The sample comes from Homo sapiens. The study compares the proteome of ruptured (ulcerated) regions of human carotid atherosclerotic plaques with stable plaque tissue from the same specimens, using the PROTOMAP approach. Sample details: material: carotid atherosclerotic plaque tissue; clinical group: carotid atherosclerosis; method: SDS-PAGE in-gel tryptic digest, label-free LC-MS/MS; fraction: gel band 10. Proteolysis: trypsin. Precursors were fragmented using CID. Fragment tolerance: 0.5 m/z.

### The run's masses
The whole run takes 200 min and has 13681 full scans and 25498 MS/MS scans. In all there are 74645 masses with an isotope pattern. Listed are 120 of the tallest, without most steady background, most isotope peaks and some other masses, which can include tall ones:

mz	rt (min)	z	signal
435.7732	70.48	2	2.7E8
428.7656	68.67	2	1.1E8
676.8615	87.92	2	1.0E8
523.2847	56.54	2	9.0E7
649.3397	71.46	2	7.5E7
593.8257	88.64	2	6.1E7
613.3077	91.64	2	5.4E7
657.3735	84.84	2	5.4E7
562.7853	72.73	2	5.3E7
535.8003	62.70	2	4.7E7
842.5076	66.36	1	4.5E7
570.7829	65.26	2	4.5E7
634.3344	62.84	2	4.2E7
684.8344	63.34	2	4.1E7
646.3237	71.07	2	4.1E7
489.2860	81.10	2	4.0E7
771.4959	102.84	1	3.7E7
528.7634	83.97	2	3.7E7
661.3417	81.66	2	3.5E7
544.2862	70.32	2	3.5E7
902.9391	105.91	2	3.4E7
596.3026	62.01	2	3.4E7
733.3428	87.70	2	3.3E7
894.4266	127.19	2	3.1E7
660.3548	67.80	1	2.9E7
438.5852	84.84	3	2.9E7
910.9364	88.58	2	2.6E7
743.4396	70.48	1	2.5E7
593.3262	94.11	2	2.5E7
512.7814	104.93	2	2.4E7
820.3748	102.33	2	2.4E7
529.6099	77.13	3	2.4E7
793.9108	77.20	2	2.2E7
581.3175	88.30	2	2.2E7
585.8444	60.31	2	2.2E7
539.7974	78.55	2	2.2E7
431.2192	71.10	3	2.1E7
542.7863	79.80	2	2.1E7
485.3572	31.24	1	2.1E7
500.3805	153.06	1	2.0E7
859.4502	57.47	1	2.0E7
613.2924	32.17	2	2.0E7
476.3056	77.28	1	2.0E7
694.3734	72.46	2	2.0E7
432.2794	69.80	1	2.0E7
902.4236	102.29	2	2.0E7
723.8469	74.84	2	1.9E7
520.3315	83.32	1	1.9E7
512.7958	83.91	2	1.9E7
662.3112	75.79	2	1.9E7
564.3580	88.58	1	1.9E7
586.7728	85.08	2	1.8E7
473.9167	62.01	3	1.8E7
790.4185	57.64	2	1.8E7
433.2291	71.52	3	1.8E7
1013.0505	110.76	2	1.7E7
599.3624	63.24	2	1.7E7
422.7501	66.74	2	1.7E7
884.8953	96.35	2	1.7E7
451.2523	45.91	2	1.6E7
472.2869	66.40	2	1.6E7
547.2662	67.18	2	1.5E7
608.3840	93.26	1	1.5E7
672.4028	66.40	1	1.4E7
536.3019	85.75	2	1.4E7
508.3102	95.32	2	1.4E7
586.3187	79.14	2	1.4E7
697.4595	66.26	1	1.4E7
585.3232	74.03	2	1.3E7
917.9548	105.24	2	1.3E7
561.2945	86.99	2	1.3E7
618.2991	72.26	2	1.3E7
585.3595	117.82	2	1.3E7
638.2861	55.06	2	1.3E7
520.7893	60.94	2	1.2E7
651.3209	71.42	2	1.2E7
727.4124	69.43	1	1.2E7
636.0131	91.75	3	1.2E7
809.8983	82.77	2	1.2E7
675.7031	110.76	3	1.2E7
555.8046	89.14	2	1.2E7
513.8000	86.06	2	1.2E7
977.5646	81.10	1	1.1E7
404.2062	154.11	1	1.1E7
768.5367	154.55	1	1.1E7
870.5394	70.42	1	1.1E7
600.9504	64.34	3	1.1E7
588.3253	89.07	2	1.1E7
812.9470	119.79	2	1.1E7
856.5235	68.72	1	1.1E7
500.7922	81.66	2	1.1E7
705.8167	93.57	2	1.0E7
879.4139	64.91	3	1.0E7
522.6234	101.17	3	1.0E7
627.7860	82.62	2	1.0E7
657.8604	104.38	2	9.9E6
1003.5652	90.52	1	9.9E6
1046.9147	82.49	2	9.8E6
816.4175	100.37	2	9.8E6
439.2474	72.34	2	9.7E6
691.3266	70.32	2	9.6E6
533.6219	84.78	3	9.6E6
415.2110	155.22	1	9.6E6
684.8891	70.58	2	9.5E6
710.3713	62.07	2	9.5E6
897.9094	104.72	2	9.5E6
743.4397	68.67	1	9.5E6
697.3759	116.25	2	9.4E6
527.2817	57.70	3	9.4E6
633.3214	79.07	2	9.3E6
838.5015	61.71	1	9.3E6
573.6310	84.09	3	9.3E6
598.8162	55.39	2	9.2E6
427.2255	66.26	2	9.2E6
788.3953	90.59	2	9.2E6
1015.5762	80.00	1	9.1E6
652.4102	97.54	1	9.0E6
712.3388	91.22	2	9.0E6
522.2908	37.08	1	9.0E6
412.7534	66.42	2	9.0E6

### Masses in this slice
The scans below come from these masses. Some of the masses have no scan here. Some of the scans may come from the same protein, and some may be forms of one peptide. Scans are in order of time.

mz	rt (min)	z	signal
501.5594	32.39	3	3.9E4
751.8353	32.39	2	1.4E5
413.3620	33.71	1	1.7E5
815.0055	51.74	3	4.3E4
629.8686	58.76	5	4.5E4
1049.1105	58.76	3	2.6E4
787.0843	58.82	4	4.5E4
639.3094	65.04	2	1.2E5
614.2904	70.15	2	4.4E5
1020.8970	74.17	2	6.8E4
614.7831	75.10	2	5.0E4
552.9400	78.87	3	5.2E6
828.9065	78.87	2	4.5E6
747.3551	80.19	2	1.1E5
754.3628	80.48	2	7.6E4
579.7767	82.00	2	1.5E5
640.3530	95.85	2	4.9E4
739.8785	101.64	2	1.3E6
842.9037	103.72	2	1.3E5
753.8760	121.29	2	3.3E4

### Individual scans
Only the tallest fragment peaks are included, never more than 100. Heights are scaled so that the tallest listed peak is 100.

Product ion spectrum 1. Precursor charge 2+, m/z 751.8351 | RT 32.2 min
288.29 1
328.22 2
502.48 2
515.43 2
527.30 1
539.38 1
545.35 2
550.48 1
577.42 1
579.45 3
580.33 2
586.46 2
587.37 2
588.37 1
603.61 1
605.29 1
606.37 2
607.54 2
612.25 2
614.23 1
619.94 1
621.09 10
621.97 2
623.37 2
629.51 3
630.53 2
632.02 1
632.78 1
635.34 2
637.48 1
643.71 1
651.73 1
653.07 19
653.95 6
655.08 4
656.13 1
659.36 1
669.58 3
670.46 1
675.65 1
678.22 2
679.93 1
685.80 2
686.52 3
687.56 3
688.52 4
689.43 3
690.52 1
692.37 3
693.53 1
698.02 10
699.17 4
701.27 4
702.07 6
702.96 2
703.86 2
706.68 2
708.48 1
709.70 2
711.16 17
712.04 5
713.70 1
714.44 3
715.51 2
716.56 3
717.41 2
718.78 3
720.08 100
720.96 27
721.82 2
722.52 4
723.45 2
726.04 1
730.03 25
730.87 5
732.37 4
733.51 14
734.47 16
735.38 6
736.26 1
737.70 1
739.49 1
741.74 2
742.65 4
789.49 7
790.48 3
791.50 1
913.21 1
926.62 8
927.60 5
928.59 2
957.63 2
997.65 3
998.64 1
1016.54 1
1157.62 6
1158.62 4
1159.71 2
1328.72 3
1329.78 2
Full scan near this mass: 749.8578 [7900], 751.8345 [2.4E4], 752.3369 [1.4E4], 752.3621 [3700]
Leading candidate: TPM(ox)C(cam)AHC(cam)NQVIR
Confidence: probable
Not ruled out: none found
Marked peaks:
653.07: y10^2+
926.62: y7
789.49: y6
1157.62: y9
927.60: y7 M+1
1158.62: y9 M+1
790.48: y6 M+1
629.51: y5
714.44: b6
579.45: y9^2+
1328.72: b11
997.65: y8
328.22: b3-H2O
1329.78: b11 M+1
998.64: y8 M+1

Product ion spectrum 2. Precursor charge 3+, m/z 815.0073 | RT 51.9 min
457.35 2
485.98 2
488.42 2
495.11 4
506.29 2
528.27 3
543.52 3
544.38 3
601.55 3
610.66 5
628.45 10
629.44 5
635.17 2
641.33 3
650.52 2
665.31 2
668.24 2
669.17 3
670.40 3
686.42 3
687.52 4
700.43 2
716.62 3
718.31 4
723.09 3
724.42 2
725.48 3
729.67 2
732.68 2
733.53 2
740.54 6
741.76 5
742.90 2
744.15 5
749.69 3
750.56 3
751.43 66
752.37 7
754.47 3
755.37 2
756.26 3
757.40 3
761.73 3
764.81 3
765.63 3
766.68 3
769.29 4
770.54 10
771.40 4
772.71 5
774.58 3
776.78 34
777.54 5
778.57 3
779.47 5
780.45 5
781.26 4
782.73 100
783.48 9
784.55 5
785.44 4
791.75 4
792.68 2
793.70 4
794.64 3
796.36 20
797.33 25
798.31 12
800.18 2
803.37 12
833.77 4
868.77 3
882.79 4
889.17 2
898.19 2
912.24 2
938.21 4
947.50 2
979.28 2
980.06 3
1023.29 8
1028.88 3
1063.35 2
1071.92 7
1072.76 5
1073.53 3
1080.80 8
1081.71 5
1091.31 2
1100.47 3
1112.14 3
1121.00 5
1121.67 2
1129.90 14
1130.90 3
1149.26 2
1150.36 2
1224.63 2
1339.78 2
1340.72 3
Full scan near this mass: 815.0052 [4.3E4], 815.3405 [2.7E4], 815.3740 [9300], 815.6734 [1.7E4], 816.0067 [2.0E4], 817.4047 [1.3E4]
Leading candidate: GKDSYETSQLDDQSAETHS(ph)HK
Confidence: possible
Not ruled out: GKDSYETSQLDDQSAET(ph)HSHK - unlikely; GKDSYETSQLDDQS(ph)AETHSHK - unlikely
The site of the modification is ambiguous.
Marked peaks under the best match:
782.73: precursor-H3PO4^3+
796.36: y20^3+
1129.90: y19^2+
1080.80: b19^2+ or y19-H3PO4^2+
1224.63: b11

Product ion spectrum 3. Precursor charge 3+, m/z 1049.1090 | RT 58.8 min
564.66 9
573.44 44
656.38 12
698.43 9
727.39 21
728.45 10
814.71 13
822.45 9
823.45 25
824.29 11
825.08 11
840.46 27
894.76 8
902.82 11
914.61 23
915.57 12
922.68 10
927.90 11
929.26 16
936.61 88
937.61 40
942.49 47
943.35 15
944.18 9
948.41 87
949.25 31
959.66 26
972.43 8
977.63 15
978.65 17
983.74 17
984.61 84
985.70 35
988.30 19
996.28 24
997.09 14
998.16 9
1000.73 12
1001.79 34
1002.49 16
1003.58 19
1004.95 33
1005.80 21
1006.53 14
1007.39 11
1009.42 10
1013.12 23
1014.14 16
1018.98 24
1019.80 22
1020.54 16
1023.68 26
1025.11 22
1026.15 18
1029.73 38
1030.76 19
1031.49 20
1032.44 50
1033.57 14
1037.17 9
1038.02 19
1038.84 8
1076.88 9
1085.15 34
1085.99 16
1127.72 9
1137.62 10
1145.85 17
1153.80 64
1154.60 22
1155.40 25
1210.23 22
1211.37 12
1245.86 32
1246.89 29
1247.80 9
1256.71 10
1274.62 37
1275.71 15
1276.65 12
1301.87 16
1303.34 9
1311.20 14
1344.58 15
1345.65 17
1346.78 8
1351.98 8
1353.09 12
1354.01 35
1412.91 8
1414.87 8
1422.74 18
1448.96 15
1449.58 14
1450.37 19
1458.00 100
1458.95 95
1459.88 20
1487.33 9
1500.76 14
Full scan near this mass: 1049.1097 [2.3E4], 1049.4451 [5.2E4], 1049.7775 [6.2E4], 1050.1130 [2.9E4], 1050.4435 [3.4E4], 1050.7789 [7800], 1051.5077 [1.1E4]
Leading candidate: C(cam)E(me)HSQALHC(cam)HPEAC(cam)GPDATC(cam)VNRPDGR
Confidence: probable
Not ruled out: none found
Marked peaks:
1458.00: b25^2+
936.61: y17^2+
948.41: y25^3+
1153.80: y20^2+
573.44: y10^2+
1274.62: b10
1085.15: y19^2+
1004.95: y18^2+
1245.86: y22^2+
840.46: b7
1210.23: y21^2+
727.39: b6
1275.71: b10 M+1
1500.76: b12
656.38: b5
1353.09: y24^2+
728.45: b6 M+1
894.76: b15^2+

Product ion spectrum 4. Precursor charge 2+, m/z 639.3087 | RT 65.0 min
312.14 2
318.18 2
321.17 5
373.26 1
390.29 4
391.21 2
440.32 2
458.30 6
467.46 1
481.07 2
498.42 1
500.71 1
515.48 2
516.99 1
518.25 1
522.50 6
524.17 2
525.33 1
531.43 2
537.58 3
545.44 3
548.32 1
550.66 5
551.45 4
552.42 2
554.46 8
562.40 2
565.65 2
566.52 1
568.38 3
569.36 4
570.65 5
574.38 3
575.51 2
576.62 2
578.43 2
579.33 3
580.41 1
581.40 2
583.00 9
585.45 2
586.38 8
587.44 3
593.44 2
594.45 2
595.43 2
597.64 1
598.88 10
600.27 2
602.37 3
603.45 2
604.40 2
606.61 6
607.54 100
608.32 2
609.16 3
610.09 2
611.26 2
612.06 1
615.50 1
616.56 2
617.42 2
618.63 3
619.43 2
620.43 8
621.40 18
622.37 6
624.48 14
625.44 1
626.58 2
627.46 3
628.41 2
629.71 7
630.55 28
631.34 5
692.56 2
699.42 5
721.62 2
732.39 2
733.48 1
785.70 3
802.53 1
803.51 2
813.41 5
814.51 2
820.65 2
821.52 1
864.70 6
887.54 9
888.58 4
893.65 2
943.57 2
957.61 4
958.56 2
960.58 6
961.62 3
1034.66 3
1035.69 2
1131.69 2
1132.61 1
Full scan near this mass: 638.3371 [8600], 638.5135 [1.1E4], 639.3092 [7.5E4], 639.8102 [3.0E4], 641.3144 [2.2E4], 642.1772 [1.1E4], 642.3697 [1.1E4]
Leading candidate: LGM(ox)FNIQHC(pam)K
Confidence: probable
Not ruled out: none found
Marked peaks:
630.55: precursor-H2O^2+
583.00: y9^2+
586.38: y4
458.30: y3
960.58: y7
699.42: y5
813.41: y6
321.17: y2
569.36: y4-NH3
957.61: b8
587.44: y4 M+1
961.62: y7 M+1
568.38: y4-H2O
579.33: b5
814.51: y6 M+1
318.18: b3
958.56: b8 M+1
580.41: b5 M+1

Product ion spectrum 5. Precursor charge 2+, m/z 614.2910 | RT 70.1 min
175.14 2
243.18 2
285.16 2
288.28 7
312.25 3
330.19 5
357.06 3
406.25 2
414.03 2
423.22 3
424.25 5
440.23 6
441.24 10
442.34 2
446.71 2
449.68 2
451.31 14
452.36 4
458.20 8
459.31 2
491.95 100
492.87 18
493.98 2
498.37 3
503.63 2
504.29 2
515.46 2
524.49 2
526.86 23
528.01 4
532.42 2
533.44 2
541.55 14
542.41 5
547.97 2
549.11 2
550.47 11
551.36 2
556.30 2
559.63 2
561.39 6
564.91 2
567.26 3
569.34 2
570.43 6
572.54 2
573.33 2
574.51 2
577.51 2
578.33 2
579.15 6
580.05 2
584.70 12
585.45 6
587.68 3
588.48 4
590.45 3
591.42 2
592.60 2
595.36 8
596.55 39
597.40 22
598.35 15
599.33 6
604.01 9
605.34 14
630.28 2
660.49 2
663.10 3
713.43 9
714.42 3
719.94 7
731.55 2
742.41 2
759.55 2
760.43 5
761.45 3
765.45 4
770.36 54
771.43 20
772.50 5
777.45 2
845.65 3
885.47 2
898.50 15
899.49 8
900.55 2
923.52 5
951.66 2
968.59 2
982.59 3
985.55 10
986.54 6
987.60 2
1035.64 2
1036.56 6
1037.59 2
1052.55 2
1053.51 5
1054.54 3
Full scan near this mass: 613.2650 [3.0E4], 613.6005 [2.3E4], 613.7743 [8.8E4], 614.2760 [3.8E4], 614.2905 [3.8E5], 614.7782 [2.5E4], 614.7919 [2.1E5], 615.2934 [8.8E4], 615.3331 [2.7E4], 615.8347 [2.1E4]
Leading candidate: AGNSQGDFYIR
Confidence: confident
Not ruled out: none found
Marked peaks:
770.36: y6
771.43: y6 M+1
898.50: y7
598.35: y4
451.31: y3
605.34: precursor-H2O^2+
550.47: y9^2+
441.24: b5-NH3
985.55: y8
713.43: y5
458.20: b5
899.49: y7 M+1
288.28: y2
440.23: b5-H2O
1036.56: b10-NH3
986.54: y8 M+1
599.33: y4 M+1
330.19: b4
760.43: b8-NH3
1053.51: b10
452.36: y3 M+1
714.42: y5 M+1
312.25: b4-H2O
761.45: b8-NH3 M+1
1054.54: b10 M+1
630.28: b7
243.18: b3
1037.59: b10-NH3 M+1
442.34: b5-NH3 M+1
459.31: b5 M+1
175.14: y1

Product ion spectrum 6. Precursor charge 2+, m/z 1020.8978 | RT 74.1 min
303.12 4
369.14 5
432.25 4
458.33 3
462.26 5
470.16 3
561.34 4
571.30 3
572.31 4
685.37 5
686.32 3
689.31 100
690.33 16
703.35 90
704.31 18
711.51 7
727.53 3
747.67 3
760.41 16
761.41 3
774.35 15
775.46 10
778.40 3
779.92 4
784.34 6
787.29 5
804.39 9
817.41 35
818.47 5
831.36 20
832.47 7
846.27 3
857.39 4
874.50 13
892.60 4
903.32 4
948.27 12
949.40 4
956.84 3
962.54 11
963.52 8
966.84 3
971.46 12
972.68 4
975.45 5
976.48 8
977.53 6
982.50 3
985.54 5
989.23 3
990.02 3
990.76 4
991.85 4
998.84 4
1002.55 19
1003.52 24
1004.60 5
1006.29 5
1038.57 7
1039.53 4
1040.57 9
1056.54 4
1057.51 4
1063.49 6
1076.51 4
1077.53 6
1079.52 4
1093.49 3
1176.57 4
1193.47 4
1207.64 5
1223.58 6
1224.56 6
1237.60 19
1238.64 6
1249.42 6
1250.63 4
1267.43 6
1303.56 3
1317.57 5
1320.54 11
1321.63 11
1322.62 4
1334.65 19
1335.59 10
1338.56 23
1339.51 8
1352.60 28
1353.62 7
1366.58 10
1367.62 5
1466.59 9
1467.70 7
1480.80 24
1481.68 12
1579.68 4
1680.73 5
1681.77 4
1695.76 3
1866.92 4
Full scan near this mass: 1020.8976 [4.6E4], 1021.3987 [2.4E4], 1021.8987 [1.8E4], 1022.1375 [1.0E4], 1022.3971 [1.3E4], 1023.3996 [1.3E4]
Leading candidate: SC(pam)VDVNEC(cam)DMGAPC(cam)EQR
Confidence: likely
Not ruled out: none found
Marked peaks:
689.31: y5 or b6
817.41: y7
1352.60: y11 or b12
1334.65: b12-H2O or y11-H2O
760.41: y6
774.35: y13-H2O^2+
948.27: y8
1466.59: y12
1467.70: y12 M+1
1224.56: b10
1063.49: y9
1223.58: y10
1680.73: y14
432.25: y3
949.40: y8 M+1
303.12: y2
1681.77: y14 M+1
458.33: b4-H2O
761.41: y6 M+1
1093.49: b9

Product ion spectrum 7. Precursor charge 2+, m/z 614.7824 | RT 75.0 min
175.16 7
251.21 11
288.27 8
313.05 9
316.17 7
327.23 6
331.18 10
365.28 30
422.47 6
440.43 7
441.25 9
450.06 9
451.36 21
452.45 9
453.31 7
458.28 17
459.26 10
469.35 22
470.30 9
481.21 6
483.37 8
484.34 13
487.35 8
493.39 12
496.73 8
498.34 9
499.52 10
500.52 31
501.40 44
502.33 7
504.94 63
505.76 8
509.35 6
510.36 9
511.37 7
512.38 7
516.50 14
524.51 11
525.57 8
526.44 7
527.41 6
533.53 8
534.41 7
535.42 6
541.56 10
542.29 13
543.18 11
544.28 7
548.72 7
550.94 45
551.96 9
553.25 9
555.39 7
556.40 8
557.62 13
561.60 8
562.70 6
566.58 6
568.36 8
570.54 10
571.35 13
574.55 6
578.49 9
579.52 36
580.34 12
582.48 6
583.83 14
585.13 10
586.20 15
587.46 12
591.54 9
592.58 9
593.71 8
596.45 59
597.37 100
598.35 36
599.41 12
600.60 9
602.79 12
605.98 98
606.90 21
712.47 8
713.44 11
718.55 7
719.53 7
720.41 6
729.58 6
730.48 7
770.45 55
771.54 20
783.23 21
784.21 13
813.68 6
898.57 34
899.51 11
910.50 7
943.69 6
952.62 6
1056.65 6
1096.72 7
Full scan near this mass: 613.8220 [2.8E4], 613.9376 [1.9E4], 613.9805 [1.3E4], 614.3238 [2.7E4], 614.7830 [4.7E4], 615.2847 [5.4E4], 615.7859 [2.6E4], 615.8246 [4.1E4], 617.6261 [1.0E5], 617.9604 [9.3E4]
Compared with scan 5, this peptide measures about 0.98 Da heavier. Recurring here: scan 5's y1, y2, y3, y5, y6, y7 and y9^2+.
Leading candidate: AGN(deam)SQGDFYIR
Confidence: confident
Not ruled out: none found
Marked peaks:
605.98: precursor-H2O^2+
770.45: y6
550.94: y9^2+
579.52: y10^2+
898.57: y7
451.36: y3
771.54: y6 M+1
493.39: y8^2+
899.51: y7 M+1
713.44: y5
331.18: b4
450.06: y7^2+
498.34: b6-H2O
441.25: b5-H2O
288.27: y2
175.16: y1

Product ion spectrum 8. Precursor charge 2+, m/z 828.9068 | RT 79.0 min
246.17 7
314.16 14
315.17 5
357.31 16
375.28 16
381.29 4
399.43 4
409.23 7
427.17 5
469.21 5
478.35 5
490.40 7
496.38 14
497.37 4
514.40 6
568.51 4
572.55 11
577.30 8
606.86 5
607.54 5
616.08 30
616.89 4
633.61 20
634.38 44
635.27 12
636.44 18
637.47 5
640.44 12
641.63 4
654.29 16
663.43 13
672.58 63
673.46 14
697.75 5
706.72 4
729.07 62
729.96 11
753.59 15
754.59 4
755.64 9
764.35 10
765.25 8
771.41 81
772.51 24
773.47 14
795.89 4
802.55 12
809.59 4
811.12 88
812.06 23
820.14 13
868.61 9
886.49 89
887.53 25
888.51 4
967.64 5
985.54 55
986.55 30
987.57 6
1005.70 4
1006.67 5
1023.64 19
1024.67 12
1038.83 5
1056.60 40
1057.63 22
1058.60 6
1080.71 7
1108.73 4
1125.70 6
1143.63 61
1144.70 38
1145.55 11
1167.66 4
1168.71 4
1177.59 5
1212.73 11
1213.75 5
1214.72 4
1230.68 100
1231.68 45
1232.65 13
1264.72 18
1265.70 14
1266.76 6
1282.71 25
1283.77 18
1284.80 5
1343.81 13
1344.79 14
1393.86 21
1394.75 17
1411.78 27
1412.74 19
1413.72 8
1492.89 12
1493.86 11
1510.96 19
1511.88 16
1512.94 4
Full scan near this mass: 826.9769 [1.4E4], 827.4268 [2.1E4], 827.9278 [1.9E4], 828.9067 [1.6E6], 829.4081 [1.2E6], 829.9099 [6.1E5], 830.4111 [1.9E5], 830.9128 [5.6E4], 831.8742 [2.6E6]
Leading candidate: EALLSSAVDHGSDEVK
Confidence: confident
Not ruled out: none found
Marked peaks:
1230.68: y12
886.49: y8
771.41: y7
672.58: y13^2+ or b7
729.07: y14^2+
1143.63: y11
985.54: y9
1231.68: y12 M+1
634.38: y6
1056.60: y10
1144.70: y11 M+1
986.55: y9 M+1
616.08: y12^2+
1411.78: b14
887.53: y8 M+1
1282.71: b13
772.51: y7 M+1
1057.63: y10 M+1
1412.74: b14 M+1
1023.64: b10
1264.72: b13-H2O
1283.77: b13 M+1
357.31: y3-H2O
375.28: y3
496.38: b5-H2O
1265.70: b13-H2O M+1
314.16: b3
1344.79: y13 M+1
1343.81: y13
820.14: precursor-H2O^2+
635.27: y6 M+1
1024.67: b10 M+1
572.55: y11^2+
868.61: b9-H2O
577.30: y5
490.40: y4
246.17: y2
1080.71: b11
409.23: b4-H2O
514.40: b5
1125.70: y11-H2O
967.64: y9-H2O
1005.70: b10-H2O
1167.66: b12
399.43: a4

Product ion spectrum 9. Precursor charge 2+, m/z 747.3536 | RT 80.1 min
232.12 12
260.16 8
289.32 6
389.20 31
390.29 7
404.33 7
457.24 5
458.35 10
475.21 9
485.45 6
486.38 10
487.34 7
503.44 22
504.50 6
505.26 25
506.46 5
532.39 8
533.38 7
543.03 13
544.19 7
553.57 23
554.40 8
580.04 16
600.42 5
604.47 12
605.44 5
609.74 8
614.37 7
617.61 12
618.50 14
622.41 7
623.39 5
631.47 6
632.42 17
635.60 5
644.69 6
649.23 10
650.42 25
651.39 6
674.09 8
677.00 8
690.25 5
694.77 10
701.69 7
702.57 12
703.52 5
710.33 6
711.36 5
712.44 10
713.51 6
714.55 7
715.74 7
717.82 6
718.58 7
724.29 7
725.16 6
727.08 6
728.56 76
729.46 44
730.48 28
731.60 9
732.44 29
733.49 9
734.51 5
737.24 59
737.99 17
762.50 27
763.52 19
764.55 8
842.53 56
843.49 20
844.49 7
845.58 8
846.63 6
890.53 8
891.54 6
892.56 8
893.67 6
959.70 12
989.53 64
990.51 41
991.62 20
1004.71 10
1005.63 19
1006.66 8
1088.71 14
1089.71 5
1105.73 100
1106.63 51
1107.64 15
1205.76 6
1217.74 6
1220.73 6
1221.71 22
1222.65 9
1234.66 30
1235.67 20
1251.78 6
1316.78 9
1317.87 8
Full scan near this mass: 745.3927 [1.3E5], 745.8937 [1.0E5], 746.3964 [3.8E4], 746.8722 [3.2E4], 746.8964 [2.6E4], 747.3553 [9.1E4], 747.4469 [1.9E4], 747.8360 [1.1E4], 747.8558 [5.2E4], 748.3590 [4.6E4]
Leading candidate: C(cam)VEPYIQVSENR
Confidence: confident
Not ruled out: none found
Marked peaks:
1105.73: y9
989.53: b8
1106.63: y9 M+1
990.51: b8 M+1
389.20: b3
1234.66: y10
732.44: y6
762.50: b6
505.26: y4
553.57: y9^2+
1235.67: y10 M+1
604.47: y5
232.12: a2
486.38: b4
458.35: a4
649.23: b5
733.49: y6 M+1
845.58: y7
890.53: b7
260.16: b2
390.29: b3 M+1
289.32: y2
605.44: y5 M+1

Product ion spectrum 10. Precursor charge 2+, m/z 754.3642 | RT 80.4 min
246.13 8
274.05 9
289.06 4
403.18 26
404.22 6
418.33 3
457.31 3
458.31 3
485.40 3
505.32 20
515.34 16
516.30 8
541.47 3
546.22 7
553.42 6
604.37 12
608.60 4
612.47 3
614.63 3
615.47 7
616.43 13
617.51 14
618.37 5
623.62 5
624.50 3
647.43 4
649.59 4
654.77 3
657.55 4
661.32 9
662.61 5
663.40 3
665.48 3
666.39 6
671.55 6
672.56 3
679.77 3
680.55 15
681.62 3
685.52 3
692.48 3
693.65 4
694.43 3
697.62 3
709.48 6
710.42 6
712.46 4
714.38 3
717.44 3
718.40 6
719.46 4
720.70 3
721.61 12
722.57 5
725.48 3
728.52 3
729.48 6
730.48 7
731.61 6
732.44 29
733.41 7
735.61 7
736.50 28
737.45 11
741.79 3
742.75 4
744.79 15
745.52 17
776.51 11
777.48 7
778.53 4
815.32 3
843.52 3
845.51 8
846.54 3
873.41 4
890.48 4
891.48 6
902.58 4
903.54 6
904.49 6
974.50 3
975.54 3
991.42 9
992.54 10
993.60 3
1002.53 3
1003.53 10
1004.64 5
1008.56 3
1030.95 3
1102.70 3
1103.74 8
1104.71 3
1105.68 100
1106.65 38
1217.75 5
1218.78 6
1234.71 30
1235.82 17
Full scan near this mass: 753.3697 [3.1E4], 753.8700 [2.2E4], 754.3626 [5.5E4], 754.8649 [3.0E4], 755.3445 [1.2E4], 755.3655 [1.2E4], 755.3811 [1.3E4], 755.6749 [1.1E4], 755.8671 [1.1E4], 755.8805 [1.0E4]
Against scan 9, this peptide measures about 14.02 Da heavier. The peaks in common include that scan's y4, y5, y6, y7, y9 and y10. Shifted by that mass: scan 9's b2 to 274.05, b3 to 403.18, b6 to 776.51, b8 to 1003.53.
Leading candidate: C(pam)VEPYIQVSENR
Confidence: likely
Not ruled out: none found
Marked peaks:
1105.68: y9
1106.65: y9 M+1
1234.71: y10
732.44: y6
403.18: b3
505.32: y4
1235.82: y10 M+1
745.52: precursor-H2O^2+
604.37: y5
776.51: b6
1003.53: b8
274.05: b2
845.51: y7
246.13: a2
733.41: y6 M+1
777.48: b6 M+1
404.22: b3 M+1
1004.64: b8 M+1
418.33: y3
1008.56: y8
714.38: y6-H2O
846.54: y7 M+1

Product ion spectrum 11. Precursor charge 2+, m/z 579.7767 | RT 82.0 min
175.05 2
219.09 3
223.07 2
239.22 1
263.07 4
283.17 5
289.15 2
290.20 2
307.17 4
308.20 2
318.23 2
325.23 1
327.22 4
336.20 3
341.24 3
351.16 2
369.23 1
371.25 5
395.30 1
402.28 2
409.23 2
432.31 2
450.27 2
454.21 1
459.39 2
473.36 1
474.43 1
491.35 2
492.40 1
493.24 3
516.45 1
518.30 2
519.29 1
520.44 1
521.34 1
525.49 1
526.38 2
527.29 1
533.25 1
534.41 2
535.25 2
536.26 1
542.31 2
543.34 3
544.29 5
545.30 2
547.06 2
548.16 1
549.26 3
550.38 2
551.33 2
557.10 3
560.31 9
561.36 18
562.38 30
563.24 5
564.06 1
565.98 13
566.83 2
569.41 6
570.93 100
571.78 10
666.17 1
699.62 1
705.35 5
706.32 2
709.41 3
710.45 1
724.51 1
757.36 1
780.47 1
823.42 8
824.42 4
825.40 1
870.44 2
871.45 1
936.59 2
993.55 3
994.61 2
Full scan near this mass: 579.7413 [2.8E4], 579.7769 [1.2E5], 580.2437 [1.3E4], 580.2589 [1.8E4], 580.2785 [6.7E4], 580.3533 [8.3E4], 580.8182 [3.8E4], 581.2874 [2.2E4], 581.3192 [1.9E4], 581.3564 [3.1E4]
Leading candidate: (fo)-HGINC(cam)FINR
Confidence: likely
Not ruled out: none found
Marked peaks:
570.93: precursor-H2O^2+
823.42: y6
824.42: y6 M+1
993.55: y8
549.26: y4
336.20: b3
709.41: y5
318.23: b3-H2O
289.15: y2
994.61: y8 M+1
710.45: y5 M+1

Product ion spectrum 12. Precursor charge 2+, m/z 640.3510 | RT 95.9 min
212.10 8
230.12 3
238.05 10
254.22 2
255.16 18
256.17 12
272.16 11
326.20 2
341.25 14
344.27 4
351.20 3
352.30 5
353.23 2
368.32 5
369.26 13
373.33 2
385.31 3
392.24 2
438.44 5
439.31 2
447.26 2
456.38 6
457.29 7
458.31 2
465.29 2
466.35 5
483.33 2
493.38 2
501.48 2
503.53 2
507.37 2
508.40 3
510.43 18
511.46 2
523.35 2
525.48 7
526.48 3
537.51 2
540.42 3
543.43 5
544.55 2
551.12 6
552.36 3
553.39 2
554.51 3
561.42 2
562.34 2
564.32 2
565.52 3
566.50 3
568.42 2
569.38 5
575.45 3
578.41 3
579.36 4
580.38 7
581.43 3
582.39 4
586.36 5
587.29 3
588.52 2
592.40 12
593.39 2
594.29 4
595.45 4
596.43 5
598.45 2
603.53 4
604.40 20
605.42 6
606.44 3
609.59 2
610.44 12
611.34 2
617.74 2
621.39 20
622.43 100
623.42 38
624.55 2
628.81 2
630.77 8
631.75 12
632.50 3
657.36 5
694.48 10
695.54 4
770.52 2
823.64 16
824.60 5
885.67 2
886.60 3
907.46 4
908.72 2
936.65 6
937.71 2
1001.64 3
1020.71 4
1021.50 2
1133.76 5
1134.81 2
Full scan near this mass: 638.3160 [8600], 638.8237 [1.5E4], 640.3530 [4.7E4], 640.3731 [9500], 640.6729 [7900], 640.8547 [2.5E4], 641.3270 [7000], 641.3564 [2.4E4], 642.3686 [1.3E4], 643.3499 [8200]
Leading candidate: (fo)-GSGNLEAIHIIK
Confidence: probable
Not ruled out: none found
Marked peaks:
510.43: y4
823.64: y7
694.48: y6
212.10: b3-H2O
457.29: b5
936.65: y8
824.60: y7 M+1
586.36: b6
1133.76: b11
657.36: b7
569.38: b6-NH3
907.46: b9
344.27: b4
695.54: y6 M+1
1020.71: b10
587.29: b6 M+1
230.12: b3
937.71: y8 M+1
373.33: y3
326.20: b4-H2O
1134.81: b11 M+1
493.38: y4-NH3
511.46: y4 M+1
458.31: b5 M+1

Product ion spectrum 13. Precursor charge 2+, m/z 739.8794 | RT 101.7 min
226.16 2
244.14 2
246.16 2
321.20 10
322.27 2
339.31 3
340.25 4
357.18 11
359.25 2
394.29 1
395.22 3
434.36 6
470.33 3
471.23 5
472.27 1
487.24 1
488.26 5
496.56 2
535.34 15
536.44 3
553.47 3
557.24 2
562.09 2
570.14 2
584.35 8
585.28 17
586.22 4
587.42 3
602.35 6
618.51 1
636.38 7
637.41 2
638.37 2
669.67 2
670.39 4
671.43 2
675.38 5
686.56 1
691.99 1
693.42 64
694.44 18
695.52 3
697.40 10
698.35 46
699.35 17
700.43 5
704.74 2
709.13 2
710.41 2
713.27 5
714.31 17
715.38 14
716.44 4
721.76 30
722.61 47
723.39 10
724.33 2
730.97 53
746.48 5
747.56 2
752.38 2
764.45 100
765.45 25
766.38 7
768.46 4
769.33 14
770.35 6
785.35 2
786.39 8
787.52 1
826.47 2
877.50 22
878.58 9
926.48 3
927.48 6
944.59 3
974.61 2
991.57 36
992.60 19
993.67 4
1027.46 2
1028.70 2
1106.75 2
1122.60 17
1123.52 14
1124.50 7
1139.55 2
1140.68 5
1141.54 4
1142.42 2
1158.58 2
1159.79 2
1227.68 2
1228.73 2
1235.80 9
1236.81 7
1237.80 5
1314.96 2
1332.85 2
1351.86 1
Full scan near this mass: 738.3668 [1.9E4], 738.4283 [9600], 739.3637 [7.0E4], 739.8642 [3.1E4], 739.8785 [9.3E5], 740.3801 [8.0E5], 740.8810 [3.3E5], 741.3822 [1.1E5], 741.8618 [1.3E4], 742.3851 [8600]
Leading candidate: QDLMNIAGTTLSSK
Confidence: confident
Not ruled out: none found
Marked peaks:
764.45: y8
693.42: y7
730.97: precursor-H2O^2+
698.35: b6-NH3
991.57: y10
765.45: y8 M+1
877.50: y9
992.60: y10 M+1
694.44: y7 M+1
699.35: b6-NH3 M+1
1122.60: y11
585.28: b5-NH3
535.34: y5
715.38: b6
769.33: b7-NH3
1123.52: y11 M+1
357.18: b3
321.20: y3
697.40: b6-H2O
878.58: y9 M+1
1235.80: y12
584.35: b5-H2O
786.39: b7
636.38: y6
1236.81: y12 M+1
927.48: b9-NH3
770.35: b7-NH3 M+1
434.36: y4
602.35: b5
471.23: b4-NH3
488.26: b4
1140.68: b11-H2O
746.48: y8-H2O
675.38: y7-H2O
768.46: b7-H2O
340.25: b3-NH3
586.22: b5-NH3 M+1
716.44: b6 M+1
339.31: b3-H2O
470.33: b4-H2O
536.44: y5 M+1
926.48: b9-H2O
944.59: b9
244.14: b2
1027.46: b10-H2O
974.61: y10-NH3
637.41: y6 M+1
747.56: y8-H2O M+1
1158.58: b11
472.27: b4-NH3 M+1
787.52: b7 M+1

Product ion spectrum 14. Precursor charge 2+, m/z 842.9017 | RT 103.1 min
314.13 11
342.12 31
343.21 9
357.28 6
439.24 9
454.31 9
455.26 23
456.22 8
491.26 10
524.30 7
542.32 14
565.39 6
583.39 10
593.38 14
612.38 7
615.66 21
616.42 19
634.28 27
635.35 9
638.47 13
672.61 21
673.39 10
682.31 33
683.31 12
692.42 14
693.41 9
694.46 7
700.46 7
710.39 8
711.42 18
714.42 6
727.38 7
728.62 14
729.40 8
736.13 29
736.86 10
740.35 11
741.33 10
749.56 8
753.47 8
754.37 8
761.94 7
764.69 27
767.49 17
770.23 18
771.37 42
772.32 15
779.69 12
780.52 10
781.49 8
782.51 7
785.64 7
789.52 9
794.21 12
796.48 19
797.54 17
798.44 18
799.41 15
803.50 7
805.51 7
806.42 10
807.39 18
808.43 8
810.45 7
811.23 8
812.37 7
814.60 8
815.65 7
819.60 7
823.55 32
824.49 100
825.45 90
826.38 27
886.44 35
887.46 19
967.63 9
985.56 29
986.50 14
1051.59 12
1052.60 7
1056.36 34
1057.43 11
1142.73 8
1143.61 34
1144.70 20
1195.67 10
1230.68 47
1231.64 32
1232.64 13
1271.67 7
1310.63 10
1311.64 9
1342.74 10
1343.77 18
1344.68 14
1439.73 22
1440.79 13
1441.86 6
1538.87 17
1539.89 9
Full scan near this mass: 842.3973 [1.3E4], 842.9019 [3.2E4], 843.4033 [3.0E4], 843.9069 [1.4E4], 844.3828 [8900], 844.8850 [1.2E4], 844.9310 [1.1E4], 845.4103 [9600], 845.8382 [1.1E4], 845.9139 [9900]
Compared with scan 8, this peptide measures about 27.99 Da heavier. Shared peaks include scan 8's y6, y7, y8, y9, y10, y11, y12 and y13. Moved by the same mass: that scan's b3 to 342.12, b5 to 542.32, b10 to 1051.59, b12 to 1195.67, b13 to 1310.63.
Leading candidate: (fo)-EALLSSAVDHGSDEVK
Confidence: probable
Not ruled out: none found
Marked peaks:
1230.68: y12
771.37: y7
886.44: y8
1143.61: y11
1056.36: y10
682.31: b7-H2O
1231.64: y12 M+1
342.12: b3
985.56: y9
634.28: y6
764.69: y15^2+
455.26: b4
1439.73: b14
1144.70: y11 M+1
887.46: y8 M+1
1343.77: y13
1538.87: b15
772.32: y7 M+1
986.50: y9 M+1
542.32: b5
1344.68: y13 M+1
1440.79: b14 M+1
1051.59: b10
683.31: b7-H2O M+1
1057.43: y10 M+1
314.13: a3
1310.63: b13
1195.67: b12
635.35: y6 M+1
1311.64: b13 M+1
1539.89: b15 M+1
753.47: y7-H2O
456.22: b4 M+1
524.30: b5-H2O
1052.60: b10 M+1
612.38: b6-NH3
700.46: b7
357.28: y3-H2O

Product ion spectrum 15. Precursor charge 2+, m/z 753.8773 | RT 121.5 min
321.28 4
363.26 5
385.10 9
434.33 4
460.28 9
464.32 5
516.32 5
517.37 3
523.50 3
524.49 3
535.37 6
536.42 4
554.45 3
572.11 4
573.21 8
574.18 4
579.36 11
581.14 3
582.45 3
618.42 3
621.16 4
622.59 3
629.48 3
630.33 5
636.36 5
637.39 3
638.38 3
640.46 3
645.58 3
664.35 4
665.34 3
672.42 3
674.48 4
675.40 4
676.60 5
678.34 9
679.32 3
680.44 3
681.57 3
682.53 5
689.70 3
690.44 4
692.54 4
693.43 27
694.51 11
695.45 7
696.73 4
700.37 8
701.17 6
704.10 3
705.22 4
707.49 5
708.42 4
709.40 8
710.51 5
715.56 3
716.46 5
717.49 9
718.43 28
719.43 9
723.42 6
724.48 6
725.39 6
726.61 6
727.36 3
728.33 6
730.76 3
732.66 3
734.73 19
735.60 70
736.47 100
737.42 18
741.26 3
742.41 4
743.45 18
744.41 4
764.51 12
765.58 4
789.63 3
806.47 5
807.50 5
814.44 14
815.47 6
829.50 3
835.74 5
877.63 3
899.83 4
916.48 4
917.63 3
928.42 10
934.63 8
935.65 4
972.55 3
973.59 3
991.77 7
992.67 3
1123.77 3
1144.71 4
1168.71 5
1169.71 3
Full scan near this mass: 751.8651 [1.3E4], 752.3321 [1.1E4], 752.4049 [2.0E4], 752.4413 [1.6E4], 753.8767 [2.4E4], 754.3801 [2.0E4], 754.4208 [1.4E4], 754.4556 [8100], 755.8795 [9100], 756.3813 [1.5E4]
Against scan 13, this peptide measures about 28.00 Da heavier. Recurring here: scan 13's y3, y4, y5, y6, y7, y8 and y9. Moved by the same mass: that scan's b3 to 385.10, b4 to 516.32, b5 to 630.33, b6 to 743.45, b7 to 814.44.
Leading candidate: (fo)-QDLMNIAGTTLSSK
Confidence: probable
Not ruled out: none found
Marked peaks:
693.43: y7
743.45: b6
814.44: b7
764.51: y8
694.51: y7 M+1
385.10: b3
815.47: b7 M+1
725.39: b6-H2O
535.37: y5
636.36: y6
630.33: b5
1168.71: b11-H2O
516.32: b4
321.28: y3
434.33: y4
675.40: y7-H2O
744.41: b6 M+1
765.58: y8 M+1
877.63: y9
973.59: y10-H2O
972.55: b9
637.39: y6 M+1

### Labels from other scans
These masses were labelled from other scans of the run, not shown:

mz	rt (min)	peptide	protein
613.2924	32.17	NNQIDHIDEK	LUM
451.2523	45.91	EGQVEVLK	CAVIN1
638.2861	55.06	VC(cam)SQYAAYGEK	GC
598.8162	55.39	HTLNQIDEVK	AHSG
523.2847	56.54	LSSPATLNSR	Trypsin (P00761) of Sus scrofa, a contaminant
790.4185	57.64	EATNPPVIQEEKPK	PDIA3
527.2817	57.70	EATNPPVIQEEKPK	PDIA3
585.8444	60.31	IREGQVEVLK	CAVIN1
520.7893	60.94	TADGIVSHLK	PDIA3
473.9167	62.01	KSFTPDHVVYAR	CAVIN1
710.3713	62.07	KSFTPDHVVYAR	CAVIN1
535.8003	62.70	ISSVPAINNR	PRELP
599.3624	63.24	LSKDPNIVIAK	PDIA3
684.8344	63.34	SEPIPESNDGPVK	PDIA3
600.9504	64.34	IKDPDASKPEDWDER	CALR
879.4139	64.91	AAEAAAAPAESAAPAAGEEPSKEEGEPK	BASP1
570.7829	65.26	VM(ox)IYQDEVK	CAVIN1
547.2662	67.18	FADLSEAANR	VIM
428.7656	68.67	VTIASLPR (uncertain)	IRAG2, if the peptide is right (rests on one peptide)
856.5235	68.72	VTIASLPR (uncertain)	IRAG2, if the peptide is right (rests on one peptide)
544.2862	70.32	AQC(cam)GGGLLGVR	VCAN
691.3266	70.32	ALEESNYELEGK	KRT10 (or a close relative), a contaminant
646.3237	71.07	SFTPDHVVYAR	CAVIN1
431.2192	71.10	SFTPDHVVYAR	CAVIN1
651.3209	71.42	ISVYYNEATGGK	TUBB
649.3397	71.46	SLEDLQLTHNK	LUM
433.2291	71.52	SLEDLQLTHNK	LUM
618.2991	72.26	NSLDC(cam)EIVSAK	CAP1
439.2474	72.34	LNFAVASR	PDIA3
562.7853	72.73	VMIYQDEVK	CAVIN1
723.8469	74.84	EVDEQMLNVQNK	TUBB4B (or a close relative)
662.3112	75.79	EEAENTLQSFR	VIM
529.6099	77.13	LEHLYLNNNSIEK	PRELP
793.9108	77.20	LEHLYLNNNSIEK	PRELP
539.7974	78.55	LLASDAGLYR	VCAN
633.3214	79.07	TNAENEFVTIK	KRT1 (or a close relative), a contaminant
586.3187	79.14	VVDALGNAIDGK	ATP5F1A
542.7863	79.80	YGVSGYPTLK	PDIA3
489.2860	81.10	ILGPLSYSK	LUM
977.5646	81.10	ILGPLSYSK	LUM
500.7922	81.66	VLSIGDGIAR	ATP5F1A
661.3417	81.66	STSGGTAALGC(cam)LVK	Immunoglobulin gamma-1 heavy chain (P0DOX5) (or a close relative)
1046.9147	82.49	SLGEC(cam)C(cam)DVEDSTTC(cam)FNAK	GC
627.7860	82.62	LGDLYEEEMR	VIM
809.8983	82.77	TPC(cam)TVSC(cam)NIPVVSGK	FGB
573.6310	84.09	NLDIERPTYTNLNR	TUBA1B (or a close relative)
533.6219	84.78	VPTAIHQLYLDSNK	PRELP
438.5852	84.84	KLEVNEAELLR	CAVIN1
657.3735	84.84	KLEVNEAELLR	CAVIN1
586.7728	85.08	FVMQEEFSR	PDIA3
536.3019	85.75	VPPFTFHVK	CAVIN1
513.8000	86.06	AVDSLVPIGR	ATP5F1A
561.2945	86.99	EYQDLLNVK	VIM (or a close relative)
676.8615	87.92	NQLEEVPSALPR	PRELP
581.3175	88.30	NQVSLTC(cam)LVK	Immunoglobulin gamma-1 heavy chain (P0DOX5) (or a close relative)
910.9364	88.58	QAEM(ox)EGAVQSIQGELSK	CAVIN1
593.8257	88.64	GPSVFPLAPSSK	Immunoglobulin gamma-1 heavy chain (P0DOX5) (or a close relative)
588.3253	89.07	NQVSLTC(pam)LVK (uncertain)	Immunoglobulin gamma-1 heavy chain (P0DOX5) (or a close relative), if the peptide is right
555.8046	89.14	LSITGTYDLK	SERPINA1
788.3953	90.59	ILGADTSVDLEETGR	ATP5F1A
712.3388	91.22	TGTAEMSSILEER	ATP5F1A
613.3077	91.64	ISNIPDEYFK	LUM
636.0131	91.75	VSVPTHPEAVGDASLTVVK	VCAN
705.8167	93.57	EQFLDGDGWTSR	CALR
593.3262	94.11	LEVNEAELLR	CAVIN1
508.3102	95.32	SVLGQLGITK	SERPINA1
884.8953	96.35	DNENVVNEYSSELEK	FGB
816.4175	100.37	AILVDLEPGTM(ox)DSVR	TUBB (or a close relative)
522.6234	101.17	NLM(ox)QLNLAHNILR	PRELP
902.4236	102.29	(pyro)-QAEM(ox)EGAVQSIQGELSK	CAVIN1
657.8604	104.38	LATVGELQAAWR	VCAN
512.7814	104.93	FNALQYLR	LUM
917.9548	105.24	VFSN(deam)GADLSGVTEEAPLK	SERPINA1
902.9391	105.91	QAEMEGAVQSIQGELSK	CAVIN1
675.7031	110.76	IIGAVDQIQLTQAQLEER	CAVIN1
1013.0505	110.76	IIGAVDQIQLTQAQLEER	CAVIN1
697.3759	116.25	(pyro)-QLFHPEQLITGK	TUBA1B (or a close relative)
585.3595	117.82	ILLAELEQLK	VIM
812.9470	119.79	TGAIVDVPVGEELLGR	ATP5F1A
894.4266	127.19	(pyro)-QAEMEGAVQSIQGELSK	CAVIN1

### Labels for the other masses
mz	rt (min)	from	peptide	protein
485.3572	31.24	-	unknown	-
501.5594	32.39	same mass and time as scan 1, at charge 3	TPM(ox)C(cam)AHC(cam)NQVIR	PDLIM5
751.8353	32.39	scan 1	TPM(ox)C(cam)AHC(cam)NQVIR	PDLIM5
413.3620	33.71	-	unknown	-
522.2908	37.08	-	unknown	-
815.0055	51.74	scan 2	GKDSYETSQLDDQSAETHS(ph)HK (site uncertain)	SPP1
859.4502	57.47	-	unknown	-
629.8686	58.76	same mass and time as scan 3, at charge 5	C(cam)E(me)HSQALHC(cam)HPEAC(cam)GPDATC(cam)VNRPDGR	HSPG2
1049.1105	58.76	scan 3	C(cam)E(me)HSQALHC(cam)HPEAC(cam)GPDATC(cam)VNRPDGR	HSPG2
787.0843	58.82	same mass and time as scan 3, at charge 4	C(cam)E(me)HSQALHC(cam)HPEAC(cam)GPDATC(cam)VNRPDGR	HSPG2
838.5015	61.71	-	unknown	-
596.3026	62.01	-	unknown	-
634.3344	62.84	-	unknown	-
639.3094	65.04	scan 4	LGM(ox)FNIQHC(pam)K	SERPINA1
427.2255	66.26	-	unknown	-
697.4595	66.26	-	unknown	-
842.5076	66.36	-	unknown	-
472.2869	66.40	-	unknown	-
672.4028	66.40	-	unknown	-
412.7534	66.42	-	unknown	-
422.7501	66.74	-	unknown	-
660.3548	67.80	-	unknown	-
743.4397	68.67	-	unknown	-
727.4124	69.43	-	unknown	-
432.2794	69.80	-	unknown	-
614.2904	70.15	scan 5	AGNSQGDFYIR	EFEMP2
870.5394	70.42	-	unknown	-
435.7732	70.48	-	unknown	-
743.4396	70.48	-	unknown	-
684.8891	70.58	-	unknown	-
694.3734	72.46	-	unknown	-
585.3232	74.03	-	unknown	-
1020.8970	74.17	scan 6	SC(pam)VDVNEC(cam)DMGAPC(cam)EQR (uncertain)	EFEMP2, if the peptide is right
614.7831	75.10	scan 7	AGN(deam)SQGDFYIR	EFEMP2
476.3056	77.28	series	likely a PEG-type polymer or detergent, one of a series with steps of C2H4O	-
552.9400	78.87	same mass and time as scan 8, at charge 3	EALLSSAVDHGSDEVK	CCT2
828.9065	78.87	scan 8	EALLSSAVDHGSDEVK	CCT2
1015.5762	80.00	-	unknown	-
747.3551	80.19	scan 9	C(cam)VEPYIQVSENR	EFEMP2
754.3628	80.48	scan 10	C(pam)VEPYIQVSENR (uncertain)	EFEMP2, if the peptide is right
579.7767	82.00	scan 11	(fo)-HGINC(cam)FINR (uncertain)	CCT2, if the peptide is right
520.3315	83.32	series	likely a PEG-type polymer or detergent, one of a series with steps of C2H4O	-
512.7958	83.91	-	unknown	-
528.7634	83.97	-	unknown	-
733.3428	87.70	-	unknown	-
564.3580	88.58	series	likely a PEG-type polymer or detergent, one of a series with steps of C2H4O	-
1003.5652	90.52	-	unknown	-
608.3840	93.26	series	likely a PEG-type polymer or detergent, one of a series with steps of C2H4O	-
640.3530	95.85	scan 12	(fo)-GSGNLEAIHIIK	CCT2
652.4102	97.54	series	likely a PEG-type polymer or detergent, one of a series with steps of C2H4O	-
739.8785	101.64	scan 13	QDLMNIAGTTLSSK	CCT2
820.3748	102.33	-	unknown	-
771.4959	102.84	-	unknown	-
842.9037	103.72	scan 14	(fo)-EALLSSAVDHGSDEVK	CCT2
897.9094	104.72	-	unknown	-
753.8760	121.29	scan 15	(fo)-QDLMNIAGTTLSSK	CCT2
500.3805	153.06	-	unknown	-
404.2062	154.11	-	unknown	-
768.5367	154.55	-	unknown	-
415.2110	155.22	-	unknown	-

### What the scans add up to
- Scans 5, 7 and 9: 2 peptides of EGF-containing fibulin-like extracellular matrix protein 2 (EFEMP2, O95967). These scans cover residues 315-326 and 380-390 of its 443 residues. Scans 6 and 10 may belong here too.
- Scans 8, 12, 13, 14 and 15: 3 peptides of T-complex protein 1 subunit beta (CCT2, P78371). These scans cover residues 139-154, 157-170 and 192-203 of its 535 residues. Scan 11 may belong here too.